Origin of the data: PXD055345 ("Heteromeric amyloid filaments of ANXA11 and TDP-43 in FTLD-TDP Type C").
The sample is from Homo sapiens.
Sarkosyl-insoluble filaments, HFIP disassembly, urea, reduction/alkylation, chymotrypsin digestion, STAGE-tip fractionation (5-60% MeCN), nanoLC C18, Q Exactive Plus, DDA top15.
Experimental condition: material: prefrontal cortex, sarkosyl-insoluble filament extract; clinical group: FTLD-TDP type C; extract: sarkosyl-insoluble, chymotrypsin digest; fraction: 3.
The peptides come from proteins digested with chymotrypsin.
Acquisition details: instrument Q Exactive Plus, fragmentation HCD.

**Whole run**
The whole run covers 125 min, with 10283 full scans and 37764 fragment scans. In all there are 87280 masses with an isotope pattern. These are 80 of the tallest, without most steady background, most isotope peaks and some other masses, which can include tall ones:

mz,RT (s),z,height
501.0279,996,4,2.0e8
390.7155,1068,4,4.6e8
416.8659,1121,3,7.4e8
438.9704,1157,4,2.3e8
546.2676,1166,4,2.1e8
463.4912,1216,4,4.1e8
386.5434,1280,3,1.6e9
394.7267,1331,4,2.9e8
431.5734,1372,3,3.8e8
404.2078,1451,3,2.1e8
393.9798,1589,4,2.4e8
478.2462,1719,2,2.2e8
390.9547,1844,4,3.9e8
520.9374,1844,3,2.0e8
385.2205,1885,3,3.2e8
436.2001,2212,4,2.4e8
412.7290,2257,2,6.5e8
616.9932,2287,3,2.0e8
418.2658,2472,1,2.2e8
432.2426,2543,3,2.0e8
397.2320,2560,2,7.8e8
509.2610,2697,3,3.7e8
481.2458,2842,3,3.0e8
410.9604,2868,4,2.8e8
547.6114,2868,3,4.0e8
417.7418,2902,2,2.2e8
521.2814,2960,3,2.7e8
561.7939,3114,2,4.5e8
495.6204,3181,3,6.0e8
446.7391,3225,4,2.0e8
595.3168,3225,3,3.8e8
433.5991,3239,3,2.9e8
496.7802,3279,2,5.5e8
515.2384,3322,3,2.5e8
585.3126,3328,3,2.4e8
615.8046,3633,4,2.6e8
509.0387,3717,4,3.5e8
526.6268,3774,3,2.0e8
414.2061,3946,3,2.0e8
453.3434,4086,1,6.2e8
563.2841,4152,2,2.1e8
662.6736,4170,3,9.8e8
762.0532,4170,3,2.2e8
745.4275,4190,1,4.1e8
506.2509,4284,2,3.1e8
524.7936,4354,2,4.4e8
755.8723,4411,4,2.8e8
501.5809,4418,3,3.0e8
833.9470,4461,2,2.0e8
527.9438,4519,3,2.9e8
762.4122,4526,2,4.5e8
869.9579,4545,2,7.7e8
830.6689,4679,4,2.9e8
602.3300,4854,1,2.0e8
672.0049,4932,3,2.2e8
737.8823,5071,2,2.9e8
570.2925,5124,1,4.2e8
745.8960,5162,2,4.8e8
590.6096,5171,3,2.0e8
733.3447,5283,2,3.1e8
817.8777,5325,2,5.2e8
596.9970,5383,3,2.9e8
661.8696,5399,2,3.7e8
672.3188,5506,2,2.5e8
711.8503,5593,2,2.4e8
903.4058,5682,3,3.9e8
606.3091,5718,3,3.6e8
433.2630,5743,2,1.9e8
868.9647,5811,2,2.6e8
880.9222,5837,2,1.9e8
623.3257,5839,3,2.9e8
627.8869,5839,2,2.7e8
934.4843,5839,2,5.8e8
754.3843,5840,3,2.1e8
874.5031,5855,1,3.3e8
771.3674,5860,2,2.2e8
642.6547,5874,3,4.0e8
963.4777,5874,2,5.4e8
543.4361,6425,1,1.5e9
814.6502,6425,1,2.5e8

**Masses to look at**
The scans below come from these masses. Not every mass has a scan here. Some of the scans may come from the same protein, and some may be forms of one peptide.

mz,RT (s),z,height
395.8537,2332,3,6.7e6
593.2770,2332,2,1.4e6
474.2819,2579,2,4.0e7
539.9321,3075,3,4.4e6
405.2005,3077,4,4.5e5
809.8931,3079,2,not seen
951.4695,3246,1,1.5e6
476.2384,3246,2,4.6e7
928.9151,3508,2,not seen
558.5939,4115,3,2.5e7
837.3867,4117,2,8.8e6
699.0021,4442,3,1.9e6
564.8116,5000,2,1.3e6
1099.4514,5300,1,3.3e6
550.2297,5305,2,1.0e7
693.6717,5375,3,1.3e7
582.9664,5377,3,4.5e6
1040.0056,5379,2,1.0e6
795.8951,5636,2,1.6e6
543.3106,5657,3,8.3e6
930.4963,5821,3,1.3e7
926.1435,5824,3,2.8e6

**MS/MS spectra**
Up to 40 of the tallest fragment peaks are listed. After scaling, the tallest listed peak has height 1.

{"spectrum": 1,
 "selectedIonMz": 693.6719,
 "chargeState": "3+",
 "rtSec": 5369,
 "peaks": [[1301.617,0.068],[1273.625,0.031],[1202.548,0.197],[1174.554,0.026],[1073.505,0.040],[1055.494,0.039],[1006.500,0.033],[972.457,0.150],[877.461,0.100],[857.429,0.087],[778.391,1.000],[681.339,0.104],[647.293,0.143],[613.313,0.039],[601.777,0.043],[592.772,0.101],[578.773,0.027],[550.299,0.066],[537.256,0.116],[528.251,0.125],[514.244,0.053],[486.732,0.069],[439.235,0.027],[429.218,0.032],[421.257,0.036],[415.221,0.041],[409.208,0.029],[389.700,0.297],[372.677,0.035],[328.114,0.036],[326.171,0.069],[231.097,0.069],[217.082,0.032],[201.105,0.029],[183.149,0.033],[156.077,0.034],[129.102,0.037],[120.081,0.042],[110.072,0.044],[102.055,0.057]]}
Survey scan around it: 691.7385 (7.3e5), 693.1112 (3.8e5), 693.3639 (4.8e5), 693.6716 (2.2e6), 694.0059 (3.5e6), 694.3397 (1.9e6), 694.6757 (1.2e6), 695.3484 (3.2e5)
Labelled peaks:
102.055  Imm-E
120.081  Imm-F
217.082  int(DT)
231.097  int(TE)
326.171  int(PLD)
372.677  b7++
389.700  y6++
421.257  y3
429.218  b8++
439.235  y7++
486.732  b9++
514.244  int(PMER)
528.251  b10-H2O++
537.256  b10++
550.299  y4
592.772  b11-H2O++
601.777  b11++
613.313  int(PMERV)
647.293  b6
681.339  y5
778.391  y6
857.429  b8
877.461  y7
972.457  b9
1006.500  y8
1055.494  b10-H2O
1073.505  b10
1174.554  a11
1202.548  b11
1273.625  a12
1301.617  b12
Candidate: AC(+57.02)TRGTPLDTEVPMERVF
Conf.: secure
Lower-ranked matches: -

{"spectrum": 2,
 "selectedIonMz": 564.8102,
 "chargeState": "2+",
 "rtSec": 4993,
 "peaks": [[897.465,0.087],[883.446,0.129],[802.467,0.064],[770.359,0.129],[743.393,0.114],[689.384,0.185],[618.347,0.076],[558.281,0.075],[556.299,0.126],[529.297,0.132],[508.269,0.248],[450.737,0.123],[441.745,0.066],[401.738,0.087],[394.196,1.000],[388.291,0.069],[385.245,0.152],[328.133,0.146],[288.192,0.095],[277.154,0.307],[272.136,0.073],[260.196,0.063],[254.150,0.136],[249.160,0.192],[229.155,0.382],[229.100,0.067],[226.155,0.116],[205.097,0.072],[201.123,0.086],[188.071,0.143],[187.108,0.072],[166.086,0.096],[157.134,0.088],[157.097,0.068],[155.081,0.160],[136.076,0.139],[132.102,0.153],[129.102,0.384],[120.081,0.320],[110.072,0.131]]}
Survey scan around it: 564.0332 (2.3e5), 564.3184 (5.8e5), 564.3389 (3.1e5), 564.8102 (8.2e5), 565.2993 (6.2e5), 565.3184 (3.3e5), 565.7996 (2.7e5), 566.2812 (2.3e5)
Labelled peaks:
120.081  Imm-F
132.102  y1
229.155  y2
272.136  b2
394.196  b6++
450.737  b7++
556.299  prec-NH3++
558.281  b4-NH3
770.359  b6-NH3
883.446  b7-NH3
Candidate: RDRFPDLPL
Conf.: probable
Lower-ranked matches: -
Likely also present: DVKTDALPGVL [z=2] - y3 288.192, y4 385.245, b7 743.393, b9 897.465

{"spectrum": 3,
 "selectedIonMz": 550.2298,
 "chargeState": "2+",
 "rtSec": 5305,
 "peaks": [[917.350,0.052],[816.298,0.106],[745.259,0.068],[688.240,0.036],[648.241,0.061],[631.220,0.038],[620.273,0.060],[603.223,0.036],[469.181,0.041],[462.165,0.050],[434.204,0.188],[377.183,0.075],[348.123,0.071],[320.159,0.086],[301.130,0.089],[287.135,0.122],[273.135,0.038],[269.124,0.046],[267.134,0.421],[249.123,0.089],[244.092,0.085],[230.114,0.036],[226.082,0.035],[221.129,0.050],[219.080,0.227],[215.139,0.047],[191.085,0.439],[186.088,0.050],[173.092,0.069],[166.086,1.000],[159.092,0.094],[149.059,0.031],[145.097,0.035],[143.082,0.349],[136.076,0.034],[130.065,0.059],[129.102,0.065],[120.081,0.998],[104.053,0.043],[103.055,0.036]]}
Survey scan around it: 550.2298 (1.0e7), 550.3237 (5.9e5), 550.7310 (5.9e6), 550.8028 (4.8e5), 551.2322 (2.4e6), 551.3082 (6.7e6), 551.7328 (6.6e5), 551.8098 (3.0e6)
Labelled peaks:
104.053  Imm-M
120.081  Imm-F
145.097  int(AT-CO)
159.092  Imm-W
166.086  y1
173.092  int(AT)
186.088  int(GGA)
191.085  a2
219.080  b2
226.082  int(EN-H2O)
230.114  int(GAT)
244.092  int(EN)
249.123  y2-H2O
267.134  y2
273.135  int(NW-CO)
287.135  int(GGAT)
301.130  int(NW)
320.159  y3-H2O
348.123  b3
377.183  y4-H2O
434.204  y5-H2O
462.165  b4
631.220  b5-NH3
648.241  b5
688.240  b6-NH3
745.259  b7-NH3
816.298  b8-NH3
917.350  b9-NH3
Candidate: SMENWGGATF
Conf.: probable
Lower-ranked matches: -

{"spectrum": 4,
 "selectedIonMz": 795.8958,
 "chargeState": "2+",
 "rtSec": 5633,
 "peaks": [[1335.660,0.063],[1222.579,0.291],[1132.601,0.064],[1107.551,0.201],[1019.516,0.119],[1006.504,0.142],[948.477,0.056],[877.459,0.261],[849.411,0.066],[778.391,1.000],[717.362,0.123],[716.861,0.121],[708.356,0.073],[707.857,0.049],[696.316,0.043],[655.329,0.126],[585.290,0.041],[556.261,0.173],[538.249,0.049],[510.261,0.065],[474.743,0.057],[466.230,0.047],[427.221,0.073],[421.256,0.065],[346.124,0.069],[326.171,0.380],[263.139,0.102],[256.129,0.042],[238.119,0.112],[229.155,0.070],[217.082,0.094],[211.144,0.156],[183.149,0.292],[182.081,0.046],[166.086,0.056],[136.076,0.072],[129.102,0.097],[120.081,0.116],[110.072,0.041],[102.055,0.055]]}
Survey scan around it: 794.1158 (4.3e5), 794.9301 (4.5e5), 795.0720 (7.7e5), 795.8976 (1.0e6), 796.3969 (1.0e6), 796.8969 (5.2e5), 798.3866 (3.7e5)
Compared with scan 1, this peptide measures about 488.22 Da lighter. The peaks in common include scan 1's y3, y6, y7 and y8. Shifted by that mass: that scan's b10 to 585.290 (b6 here).
Labelled peaks:
102.055  Imm-E
120.081  Imm-F
166.086  y1
183.149  int(PL-CO)
211.144  int(PL)
217.082  int(DT)
238.119  b3-H2O
256.129  b3
326.171  int(PLD)
346.124  int(DTE)
421.256  y3
427.221  int(TPLD)
466.230  b5-H2O
556.261  int(PLDTE)
585.290  b6
655.329  int(PLDTEV)
696.316  b7-H2O
707.857  y12-H2O++
708.356  y12-H2O++ isotope
716.861  y12++
717.362  y12++ isotope
778.391  y6
877.459  y7
1006.504  y8
1107.551  y9
1222.579  y10
1335.660  y11
Candidate: GTPLDTEVPMERVF
Conf.: secure
Lower-ranked matches: -

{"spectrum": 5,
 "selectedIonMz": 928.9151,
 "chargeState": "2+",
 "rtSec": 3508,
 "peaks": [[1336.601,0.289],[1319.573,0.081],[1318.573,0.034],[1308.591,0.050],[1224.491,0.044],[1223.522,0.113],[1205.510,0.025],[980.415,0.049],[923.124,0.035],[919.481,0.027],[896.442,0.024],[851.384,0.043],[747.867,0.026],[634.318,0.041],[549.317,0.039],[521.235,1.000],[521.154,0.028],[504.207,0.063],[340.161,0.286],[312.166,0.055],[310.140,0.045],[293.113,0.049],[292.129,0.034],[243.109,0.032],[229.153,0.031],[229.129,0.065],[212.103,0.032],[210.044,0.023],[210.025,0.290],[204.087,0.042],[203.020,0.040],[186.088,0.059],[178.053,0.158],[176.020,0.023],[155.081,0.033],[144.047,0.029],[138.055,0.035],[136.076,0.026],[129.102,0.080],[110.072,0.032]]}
Labelled peaks:
136.076  Imm-Y
155.081  int(PG)
186.088  int(GQ)
212.103  int(PGG)
243.109  int(GGQ)
292.129  y2-H2O
293.113  y2-NH3
310.140  y2
340.161  int(PGGQ)
504.207  y5-NH3
521.235  y5
634.318  y6
851.384  b8
1205.510  b11-H2O
1223.522  b11
1318.573  b12-H2O
1319.573  b12-NH3
1336.601  b12
Candidate: KSGNSDVYENEIPGGQY
Conf.: probable
Lower-ranked matches: -

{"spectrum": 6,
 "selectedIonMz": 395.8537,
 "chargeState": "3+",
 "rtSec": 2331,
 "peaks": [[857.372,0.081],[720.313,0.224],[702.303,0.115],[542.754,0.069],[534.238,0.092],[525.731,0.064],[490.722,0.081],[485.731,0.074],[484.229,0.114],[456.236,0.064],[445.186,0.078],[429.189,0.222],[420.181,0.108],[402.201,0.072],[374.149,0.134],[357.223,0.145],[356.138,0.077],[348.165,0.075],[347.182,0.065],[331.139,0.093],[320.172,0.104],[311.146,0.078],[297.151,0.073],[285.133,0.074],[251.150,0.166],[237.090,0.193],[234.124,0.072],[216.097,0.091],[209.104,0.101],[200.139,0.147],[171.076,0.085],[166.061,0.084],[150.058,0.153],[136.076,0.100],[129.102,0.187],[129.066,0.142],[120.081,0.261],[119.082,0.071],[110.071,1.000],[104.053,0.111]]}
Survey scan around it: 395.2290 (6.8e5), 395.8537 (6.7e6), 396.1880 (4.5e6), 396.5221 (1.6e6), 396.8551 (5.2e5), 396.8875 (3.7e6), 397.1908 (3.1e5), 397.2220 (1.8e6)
Labelled peaks:
104.053  Imm-M
110.071  Imm-H
120.081  Imm-F
150.058  y1
209.104  int(AH)
216.097  b2
237.090  y2
251.150  int(LH)
285.133  int(HF)
356.138  y3-H2O
374.149  y3
420.181  y7-H2O++
429.189  y7++
445.186  y4
484.229  int(HFQA)
485.731  y8++
534.238  y9-NH3++
542.754  y9++
702.303  y6-H2O
720.313  y6
857.372  y7
Candidate: TNLHFQAHSM
Conf.: secure
Lower-ranked matches: -

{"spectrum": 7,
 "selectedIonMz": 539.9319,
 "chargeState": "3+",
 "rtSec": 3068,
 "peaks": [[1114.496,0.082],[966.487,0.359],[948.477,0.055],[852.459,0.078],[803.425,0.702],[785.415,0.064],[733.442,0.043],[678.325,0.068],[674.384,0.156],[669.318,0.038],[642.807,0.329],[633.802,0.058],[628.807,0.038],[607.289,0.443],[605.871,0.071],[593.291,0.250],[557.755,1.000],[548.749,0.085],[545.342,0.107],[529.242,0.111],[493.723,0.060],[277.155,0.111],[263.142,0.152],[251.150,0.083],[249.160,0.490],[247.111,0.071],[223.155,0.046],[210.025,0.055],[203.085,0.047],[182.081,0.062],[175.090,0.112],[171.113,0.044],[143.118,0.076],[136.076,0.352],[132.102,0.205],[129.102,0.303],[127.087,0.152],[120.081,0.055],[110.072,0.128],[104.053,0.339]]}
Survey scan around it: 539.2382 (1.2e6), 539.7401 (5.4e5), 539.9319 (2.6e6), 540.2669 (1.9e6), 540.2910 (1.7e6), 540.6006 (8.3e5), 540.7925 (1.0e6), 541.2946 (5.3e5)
Labelled peaks:
104.053  Imm-M
110.072  Imm-H
132.102  y1
143.118  int(VA-CO)
171.113  int(VA)
175.090  int(AM-CO)
203.085  int(AM)
223.155  a2
251.150  b2
263.142  y2
493.723  b9++
529.242  b10++
548.749  b11-H2O++
557.755  b11++
607.289  b12++
633.802  b13-H2O++
642.807  b13++
669.318  b14-H2O++
678.325  b14++
1114.496  b11
Candidate: HIHTHDTSGAGVAAML
Conf.: secure
Lower-ranked matches: -
Likely also present: IYEETRGVL [z=2] - b2 277.155, y5 545.342, y6 674.384, y7 803.425, b8 948.477, y8 966.487

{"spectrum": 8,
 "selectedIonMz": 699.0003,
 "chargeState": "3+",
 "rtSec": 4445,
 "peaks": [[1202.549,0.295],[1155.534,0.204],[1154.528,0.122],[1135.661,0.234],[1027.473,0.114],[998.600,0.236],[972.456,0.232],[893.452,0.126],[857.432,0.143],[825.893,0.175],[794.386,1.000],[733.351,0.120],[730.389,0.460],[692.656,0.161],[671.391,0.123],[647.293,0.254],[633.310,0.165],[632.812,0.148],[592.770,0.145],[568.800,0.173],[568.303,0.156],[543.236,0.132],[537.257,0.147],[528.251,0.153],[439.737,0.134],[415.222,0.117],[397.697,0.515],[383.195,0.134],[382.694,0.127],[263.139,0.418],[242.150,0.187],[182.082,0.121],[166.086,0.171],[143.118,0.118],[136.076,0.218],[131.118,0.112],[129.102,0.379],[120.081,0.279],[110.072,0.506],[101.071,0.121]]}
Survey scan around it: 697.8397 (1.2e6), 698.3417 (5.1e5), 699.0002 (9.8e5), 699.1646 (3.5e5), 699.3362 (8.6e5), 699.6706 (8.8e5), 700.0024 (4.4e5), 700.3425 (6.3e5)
Relative to scan 1, the neutral mass is about 15.99 Da heavier. The peaks in common include that scan's b6, b8, b9, b10++ and b11. Shifted by that mass, divided by the ion's charge: scan 1's y6 to 794.386, y6++ to 397.697, y7 to 893.452.
Labelled peaks:
120.081  Imm-F
166.086  y1
397.697  y6++
528.251  b10-H2O++
537.257  b10++
592.770  b11-H2O++
647.293  b6
730.389  y6-CH4SO
794.386  y6
857.432  b8
893.452  y7
972.456  b9
1202.549  b11
Candidate: AC(+57.02)TRGTPLDTEVPM(+15.99)ERVF
Conf.: probable
Lower-ranked matches: -

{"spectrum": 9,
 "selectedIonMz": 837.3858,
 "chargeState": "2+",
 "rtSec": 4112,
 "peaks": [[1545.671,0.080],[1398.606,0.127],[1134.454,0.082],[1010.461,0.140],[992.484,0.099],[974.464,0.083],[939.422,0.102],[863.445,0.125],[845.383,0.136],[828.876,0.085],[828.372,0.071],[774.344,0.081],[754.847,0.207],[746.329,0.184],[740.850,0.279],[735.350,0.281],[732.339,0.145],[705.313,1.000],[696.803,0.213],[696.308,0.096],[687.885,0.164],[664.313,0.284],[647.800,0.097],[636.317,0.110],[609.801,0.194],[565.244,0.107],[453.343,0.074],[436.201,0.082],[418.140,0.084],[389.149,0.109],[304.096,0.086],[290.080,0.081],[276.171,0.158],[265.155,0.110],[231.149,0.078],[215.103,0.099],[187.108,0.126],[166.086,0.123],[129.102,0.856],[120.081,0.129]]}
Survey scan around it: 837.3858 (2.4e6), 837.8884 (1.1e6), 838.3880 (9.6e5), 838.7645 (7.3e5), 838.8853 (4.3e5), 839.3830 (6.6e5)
Labelled peaks:
120.081  Imm-F
166.086  y1
187.108  int(DV-CO)
215.103  int(DV)
265.155  y2
276.171  b2
290.080  int(C(+57.02)E)
304.096  int(GMD)
389.149  int(C(+57.02)EV)
418.140  int(NGMD)
436.201  b3
565.244  b4
636.317  a5
647.800  b11++
664.313  b5
696.308  b12-H2O++
696.803  b12-NH3++
705.313  b12++
735.350  b6
746.329  b13-NH3++
754.847  b13++
828.876  prec-NH3++
863.445  b7
939.422  y8
992.484  b8
1010.461  y9
1398.606  y12
1545.671  y13
Candidate: KFC(+57.02)EVAKENGMDVF
Conf.: secure
Lower-ranked matches: -

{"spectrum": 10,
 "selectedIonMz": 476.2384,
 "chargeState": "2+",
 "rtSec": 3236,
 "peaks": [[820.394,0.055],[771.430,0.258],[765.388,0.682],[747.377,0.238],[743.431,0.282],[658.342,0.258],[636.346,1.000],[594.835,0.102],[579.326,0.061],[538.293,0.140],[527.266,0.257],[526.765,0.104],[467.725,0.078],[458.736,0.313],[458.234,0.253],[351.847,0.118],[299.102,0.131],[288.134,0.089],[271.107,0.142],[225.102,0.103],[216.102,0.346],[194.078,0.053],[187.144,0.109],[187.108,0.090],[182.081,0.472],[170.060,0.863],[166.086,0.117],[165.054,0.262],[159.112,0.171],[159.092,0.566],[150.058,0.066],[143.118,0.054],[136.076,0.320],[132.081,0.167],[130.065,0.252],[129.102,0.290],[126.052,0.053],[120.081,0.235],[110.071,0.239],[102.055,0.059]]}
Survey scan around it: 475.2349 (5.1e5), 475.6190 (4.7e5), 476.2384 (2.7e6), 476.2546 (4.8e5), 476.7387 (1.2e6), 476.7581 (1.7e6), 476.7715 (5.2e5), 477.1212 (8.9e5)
Labelled peaks:
102.055  Imm-E
136.076  Imm-Y
159.092  Imm-W
182.081  y1
288.134  a2
467.725  prec-NH3++
579.326  y5
636.346  y6
747.377  y7-H2O
765.388  y7
Candidate: WEGARGLY
Conf.: secure
Lower-ranked matches: -

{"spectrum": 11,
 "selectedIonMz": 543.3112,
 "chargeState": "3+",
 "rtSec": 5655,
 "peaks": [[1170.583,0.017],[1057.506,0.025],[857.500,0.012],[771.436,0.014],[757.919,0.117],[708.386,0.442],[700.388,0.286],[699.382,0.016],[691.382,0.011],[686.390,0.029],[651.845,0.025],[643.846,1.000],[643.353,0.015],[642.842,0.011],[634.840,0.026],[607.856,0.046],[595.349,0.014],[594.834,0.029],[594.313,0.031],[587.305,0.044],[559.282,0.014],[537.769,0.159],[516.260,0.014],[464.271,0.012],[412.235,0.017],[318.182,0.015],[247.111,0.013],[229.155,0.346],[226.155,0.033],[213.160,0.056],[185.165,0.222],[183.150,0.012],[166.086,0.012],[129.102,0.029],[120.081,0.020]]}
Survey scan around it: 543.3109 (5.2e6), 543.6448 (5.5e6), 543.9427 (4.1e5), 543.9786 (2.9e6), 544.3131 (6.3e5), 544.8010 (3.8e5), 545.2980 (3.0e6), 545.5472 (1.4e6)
Compared with scan 2, the neutral mass is about 499.31 Da heavier. The peaks in common include that scan's y2. Shifted by that mass, divided by the ion's charge: that scan's b2 to 771.436 (b7 here), b6++ to 643.846 (b11++ here), b7++ to 700.388 (b12++ here).
Labelled peaks:
120.081  Imm-F
185.165  a2
213.160  b2
229.155  y2
464.271  b8++
516.260  int(DRFP)
634.840  b11-H2O++
643.846  b11++
691.382  b12-H2O++
699.382  y12-H2O++
700.388  b12++
708.386  y12++
757.919  y13++
771.436  b7
Candidate: LVSSLRDRFPDLPL
Conf.: probable
Lower-ranked matches: -

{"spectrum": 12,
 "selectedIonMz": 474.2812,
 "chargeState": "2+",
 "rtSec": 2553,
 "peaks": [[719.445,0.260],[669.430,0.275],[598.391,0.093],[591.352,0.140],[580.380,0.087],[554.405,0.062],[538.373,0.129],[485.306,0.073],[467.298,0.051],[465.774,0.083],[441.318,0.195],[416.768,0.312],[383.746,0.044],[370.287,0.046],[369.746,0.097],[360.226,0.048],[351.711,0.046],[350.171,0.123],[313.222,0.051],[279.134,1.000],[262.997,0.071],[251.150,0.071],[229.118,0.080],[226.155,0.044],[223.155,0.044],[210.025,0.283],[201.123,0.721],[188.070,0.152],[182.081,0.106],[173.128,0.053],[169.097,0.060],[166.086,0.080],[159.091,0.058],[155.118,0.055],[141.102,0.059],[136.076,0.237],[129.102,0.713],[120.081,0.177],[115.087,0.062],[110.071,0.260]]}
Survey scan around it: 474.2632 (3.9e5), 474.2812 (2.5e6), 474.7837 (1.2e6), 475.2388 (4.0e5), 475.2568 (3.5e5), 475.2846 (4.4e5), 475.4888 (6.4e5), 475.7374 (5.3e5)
Labelled peaks:
136.076  Imm-Y
141.102  int(AP-CO)
169.097  int(AP)
182.081  y1
201.123  a2
229.118  b2
279.134  y2
313.222  int(KIA)
350.171  y3
351.711  y6-NH3++
360.226  y6++
383.746  b7++
416.768  y7++
441.318  int(KKIA)
467.298  b4-H2O
485.306  b4
580.380  b5-H2O
591.352  y5
598.391  b5
669.430  b6
719.445  y6
Candidate: DLKKIAPY
Conf.: secure
Lower-ranked matches: -

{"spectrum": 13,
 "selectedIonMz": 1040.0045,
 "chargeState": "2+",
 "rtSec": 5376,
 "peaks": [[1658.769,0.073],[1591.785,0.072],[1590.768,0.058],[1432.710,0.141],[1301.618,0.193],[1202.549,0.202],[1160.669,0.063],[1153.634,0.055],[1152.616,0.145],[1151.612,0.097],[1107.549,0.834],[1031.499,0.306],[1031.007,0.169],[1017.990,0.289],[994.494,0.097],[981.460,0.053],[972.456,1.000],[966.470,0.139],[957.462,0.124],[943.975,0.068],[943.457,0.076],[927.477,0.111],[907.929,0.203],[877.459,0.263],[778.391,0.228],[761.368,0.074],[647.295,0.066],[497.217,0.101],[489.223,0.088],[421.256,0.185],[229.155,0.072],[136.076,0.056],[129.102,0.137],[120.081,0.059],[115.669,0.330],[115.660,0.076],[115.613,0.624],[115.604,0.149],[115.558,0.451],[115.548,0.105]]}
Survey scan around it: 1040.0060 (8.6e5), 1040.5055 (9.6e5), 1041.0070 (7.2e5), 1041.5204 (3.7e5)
Same neutral mass as scan 1, at another charge and at about the same time. Recurring here: scan 1's b6, b9, b11, b12, y3, y6 and y7.
Labelled peaks:
120.081  Imm-F
421.256  y3
489.223  b4
647.295  b6
761.368  y6-NH3
778.391  y6
877.459  y7
907.929  b16++
957.462  b17++
972.456  b9
1031.007  prec-H2O++
1031.499  prec-NH3++
1107.549  y9
1202.549  b11
1301.618  b12
1432.710  y12
1590.768  y14
1591.785  y14 isotope
Candidate: AC(+57.02)TRGTPLDTEVPMERVF
Conf.: probable
Lower-ranked matches: -

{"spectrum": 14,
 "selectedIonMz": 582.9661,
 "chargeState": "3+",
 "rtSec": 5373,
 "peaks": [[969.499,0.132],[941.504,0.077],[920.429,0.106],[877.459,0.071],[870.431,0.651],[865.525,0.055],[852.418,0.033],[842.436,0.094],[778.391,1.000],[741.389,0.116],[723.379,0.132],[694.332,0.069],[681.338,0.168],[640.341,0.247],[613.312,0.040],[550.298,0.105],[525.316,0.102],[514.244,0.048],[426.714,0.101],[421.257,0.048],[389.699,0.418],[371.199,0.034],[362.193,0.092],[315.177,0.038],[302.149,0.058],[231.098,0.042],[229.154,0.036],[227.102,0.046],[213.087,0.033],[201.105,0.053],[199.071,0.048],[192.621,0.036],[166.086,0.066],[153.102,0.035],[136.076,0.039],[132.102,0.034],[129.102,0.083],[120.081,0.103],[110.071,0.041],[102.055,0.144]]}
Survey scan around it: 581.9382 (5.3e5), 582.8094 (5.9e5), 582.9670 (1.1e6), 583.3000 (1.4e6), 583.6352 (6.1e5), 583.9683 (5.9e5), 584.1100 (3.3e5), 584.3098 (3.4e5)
Against scan 4, this peptide measures about 156.10 Da heavier. Recurring here: that scan's y1, y3, y6 and y7. Shifted by that mass: that scan's b6 to 741.389 (b7 here).
Labelled peaks:
102.055  Imm-E
120.081  Imm-F
166.086  y1
213.087  int(TE-H2O)
231.098  int(TE)
315.177  b3
362.193  b7-H2O++
371.199  b7++
389.699  y6++
421.257  y3
426.714  b8-H2O++
514.244  int(PMER)
525.316  b5
550.298  y4
613.312  int(PMERV)
640.341  b6
681.338  y5
723.379  b7-H2O
741.389  b7
778.391  y6
842.436  a8
852.418  b8-H2O
870.431  b8
877.459  y7
941.504  a9
969.499  b9
Candidate: RGTPLDTEVPMERVF
Conf.: secure
Lower-ranked matches: -

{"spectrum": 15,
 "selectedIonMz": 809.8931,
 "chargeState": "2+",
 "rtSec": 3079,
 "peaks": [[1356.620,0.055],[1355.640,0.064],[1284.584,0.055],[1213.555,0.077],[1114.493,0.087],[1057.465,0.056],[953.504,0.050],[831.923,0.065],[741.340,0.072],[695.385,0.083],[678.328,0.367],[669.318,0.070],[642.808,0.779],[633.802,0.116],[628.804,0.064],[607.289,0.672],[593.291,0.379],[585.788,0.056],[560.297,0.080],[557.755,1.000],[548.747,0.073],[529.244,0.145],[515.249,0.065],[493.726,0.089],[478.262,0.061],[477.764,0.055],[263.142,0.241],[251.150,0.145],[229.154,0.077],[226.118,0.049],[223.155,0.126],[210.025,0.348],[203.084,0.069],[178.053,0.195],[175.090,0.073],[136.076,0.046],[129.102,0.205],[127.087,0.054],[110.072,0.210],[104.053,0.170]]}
Labelled peaks:
104.053  Imm-M
110.072  Imm-H
175.090  int(AM-CO)
203.084  int(AM)
223.155  a2
251.150  b2
263.142  y2
493.726  b9++
529.244  b10++
548.747  b11-H2O++
557.755  b11++
607.289  b12++
633.802  b13-H2O++
642.808  b13++
669.318  b14-H2O++
678.328  b14++
741.340  b6
1057.465  b10
1114.493  b11
1213.555  b12
1355.640  b14
Candidate: HIHTHDTSGAGVAAML at M+1
Conf.: secure
Lower-ranked matches: -

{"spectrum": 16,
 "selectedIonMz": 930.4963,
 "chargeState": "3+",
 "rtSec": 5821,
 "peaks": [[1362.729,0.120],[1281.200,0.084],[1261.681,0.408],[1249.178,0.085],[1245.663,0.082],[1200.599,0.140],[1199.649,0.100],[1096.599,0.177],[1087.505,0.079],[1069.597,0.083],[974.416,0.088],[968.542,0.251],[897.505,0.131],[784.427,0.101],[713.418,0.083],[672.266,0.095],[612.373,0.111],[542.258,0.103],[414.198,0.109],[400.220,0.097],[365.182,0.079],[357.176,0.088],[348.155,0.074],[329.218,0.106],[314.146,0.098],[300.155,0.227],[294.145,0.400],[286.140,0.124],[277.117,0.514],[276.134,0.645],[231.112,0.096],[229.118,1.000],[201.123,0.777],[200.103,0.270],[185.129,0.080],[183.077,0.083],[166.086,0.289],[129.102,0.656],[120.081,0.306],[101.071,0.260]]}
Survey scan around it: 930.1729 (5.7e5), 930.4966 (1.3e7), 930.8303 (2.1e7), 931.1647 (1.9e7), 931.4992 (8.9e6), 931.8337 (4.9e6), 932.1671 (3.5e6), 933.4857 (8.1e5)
Labelled peaks:
101.071  Imm-Q
120.081  Imm-F
166.086  y1
185.129  int(LA)
200.103  int(AQ)
201.123  a2
229.118  b2
276.134  y2-H2O
277.117  y2-NH3
286.140  int(LGD)
294.145  y2
300.155  b3
314.146  int(ANQ)
329.218  int(KVT)
348.155  y3-NH3
357.176  int(GDLA)
365.182  y3
400.220  int(PSSK)
414.198  b4
542.258  b5
612.373  int(PSSKIV)
672.266  b6-NH3
974.416  b9
1087.505  b10
1200.599  b11
1245.663  y23++
1261.681  y12
1362.729  y13
Candidate: VEANQM(+15.99)LGDLIKVTPSSKIVGDLAQF
Conf.: probable
Lower-ranked matches: -

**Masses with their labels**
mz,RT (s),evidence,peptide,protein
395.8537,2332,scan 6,TNLHFQAHSM,PC
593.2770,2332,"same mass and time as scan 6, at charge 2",TNLHFQAHSM,PC
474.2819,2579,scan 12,DLKKIAPY,PC
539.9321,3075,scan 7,HIHTHDTSGAGVAAML,PC
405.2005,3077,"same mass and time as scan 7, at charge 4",HIHTHDTSGAGVAAML,PC
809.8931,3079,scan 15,HIHTHDTSGAGVAAML at M+1,PC
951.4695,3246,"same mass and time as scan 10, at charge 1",WEGARGLY,PC
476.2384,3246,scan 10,WEGARGLY,PC
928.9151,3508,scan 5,KSGNSDVYENEIPGGQY,PC
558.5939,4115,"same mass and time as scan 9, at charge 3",KFC(+57.02)EVAKENGMDVF,PC
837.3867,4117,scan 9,KFC(+57.02)EVAKENGMDVF,PC
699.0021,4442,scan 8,AC(+57.02)TRGTPLDTEVPM(+15.99)ERVF,PC
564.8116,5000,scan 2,RDRFPDLPL,PC
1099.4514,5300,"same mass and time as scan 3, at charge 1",SMENWGGATF,PC
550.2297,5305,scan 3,SMENWGGATF,PC
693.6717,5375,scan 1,AC(+57.02)TRGTPLDTEVPMERVF,PC
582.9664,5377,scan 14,RGTPLDTEVPMERVF,PC
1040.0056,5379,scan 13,AC(+57.02)TRGTPLDTEVPMERVF,PC
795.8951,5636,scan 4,GTPLDTEVPMERVF,PC
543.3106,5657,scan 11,LVSSLRDRFPDLPL,PC
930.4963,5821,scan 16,VEANQM(+15.99)LGDLIKVTPSSKIVGDLAQF,PC
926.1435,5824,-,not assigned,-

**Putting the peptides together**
- Scans 1, 2, 3, 4, 5, 6, 7, 8, 9, 10, 11, 12, 13, 14, 15 and 16: 13 peptides of Pyruvate carboxylase, mitochondrial (PC, P11498). These scans cover residues 586-593, 603-612, 661-674, 755-784, 815-832, 838-845, 855-881 and 895-920 of its 1178 residues.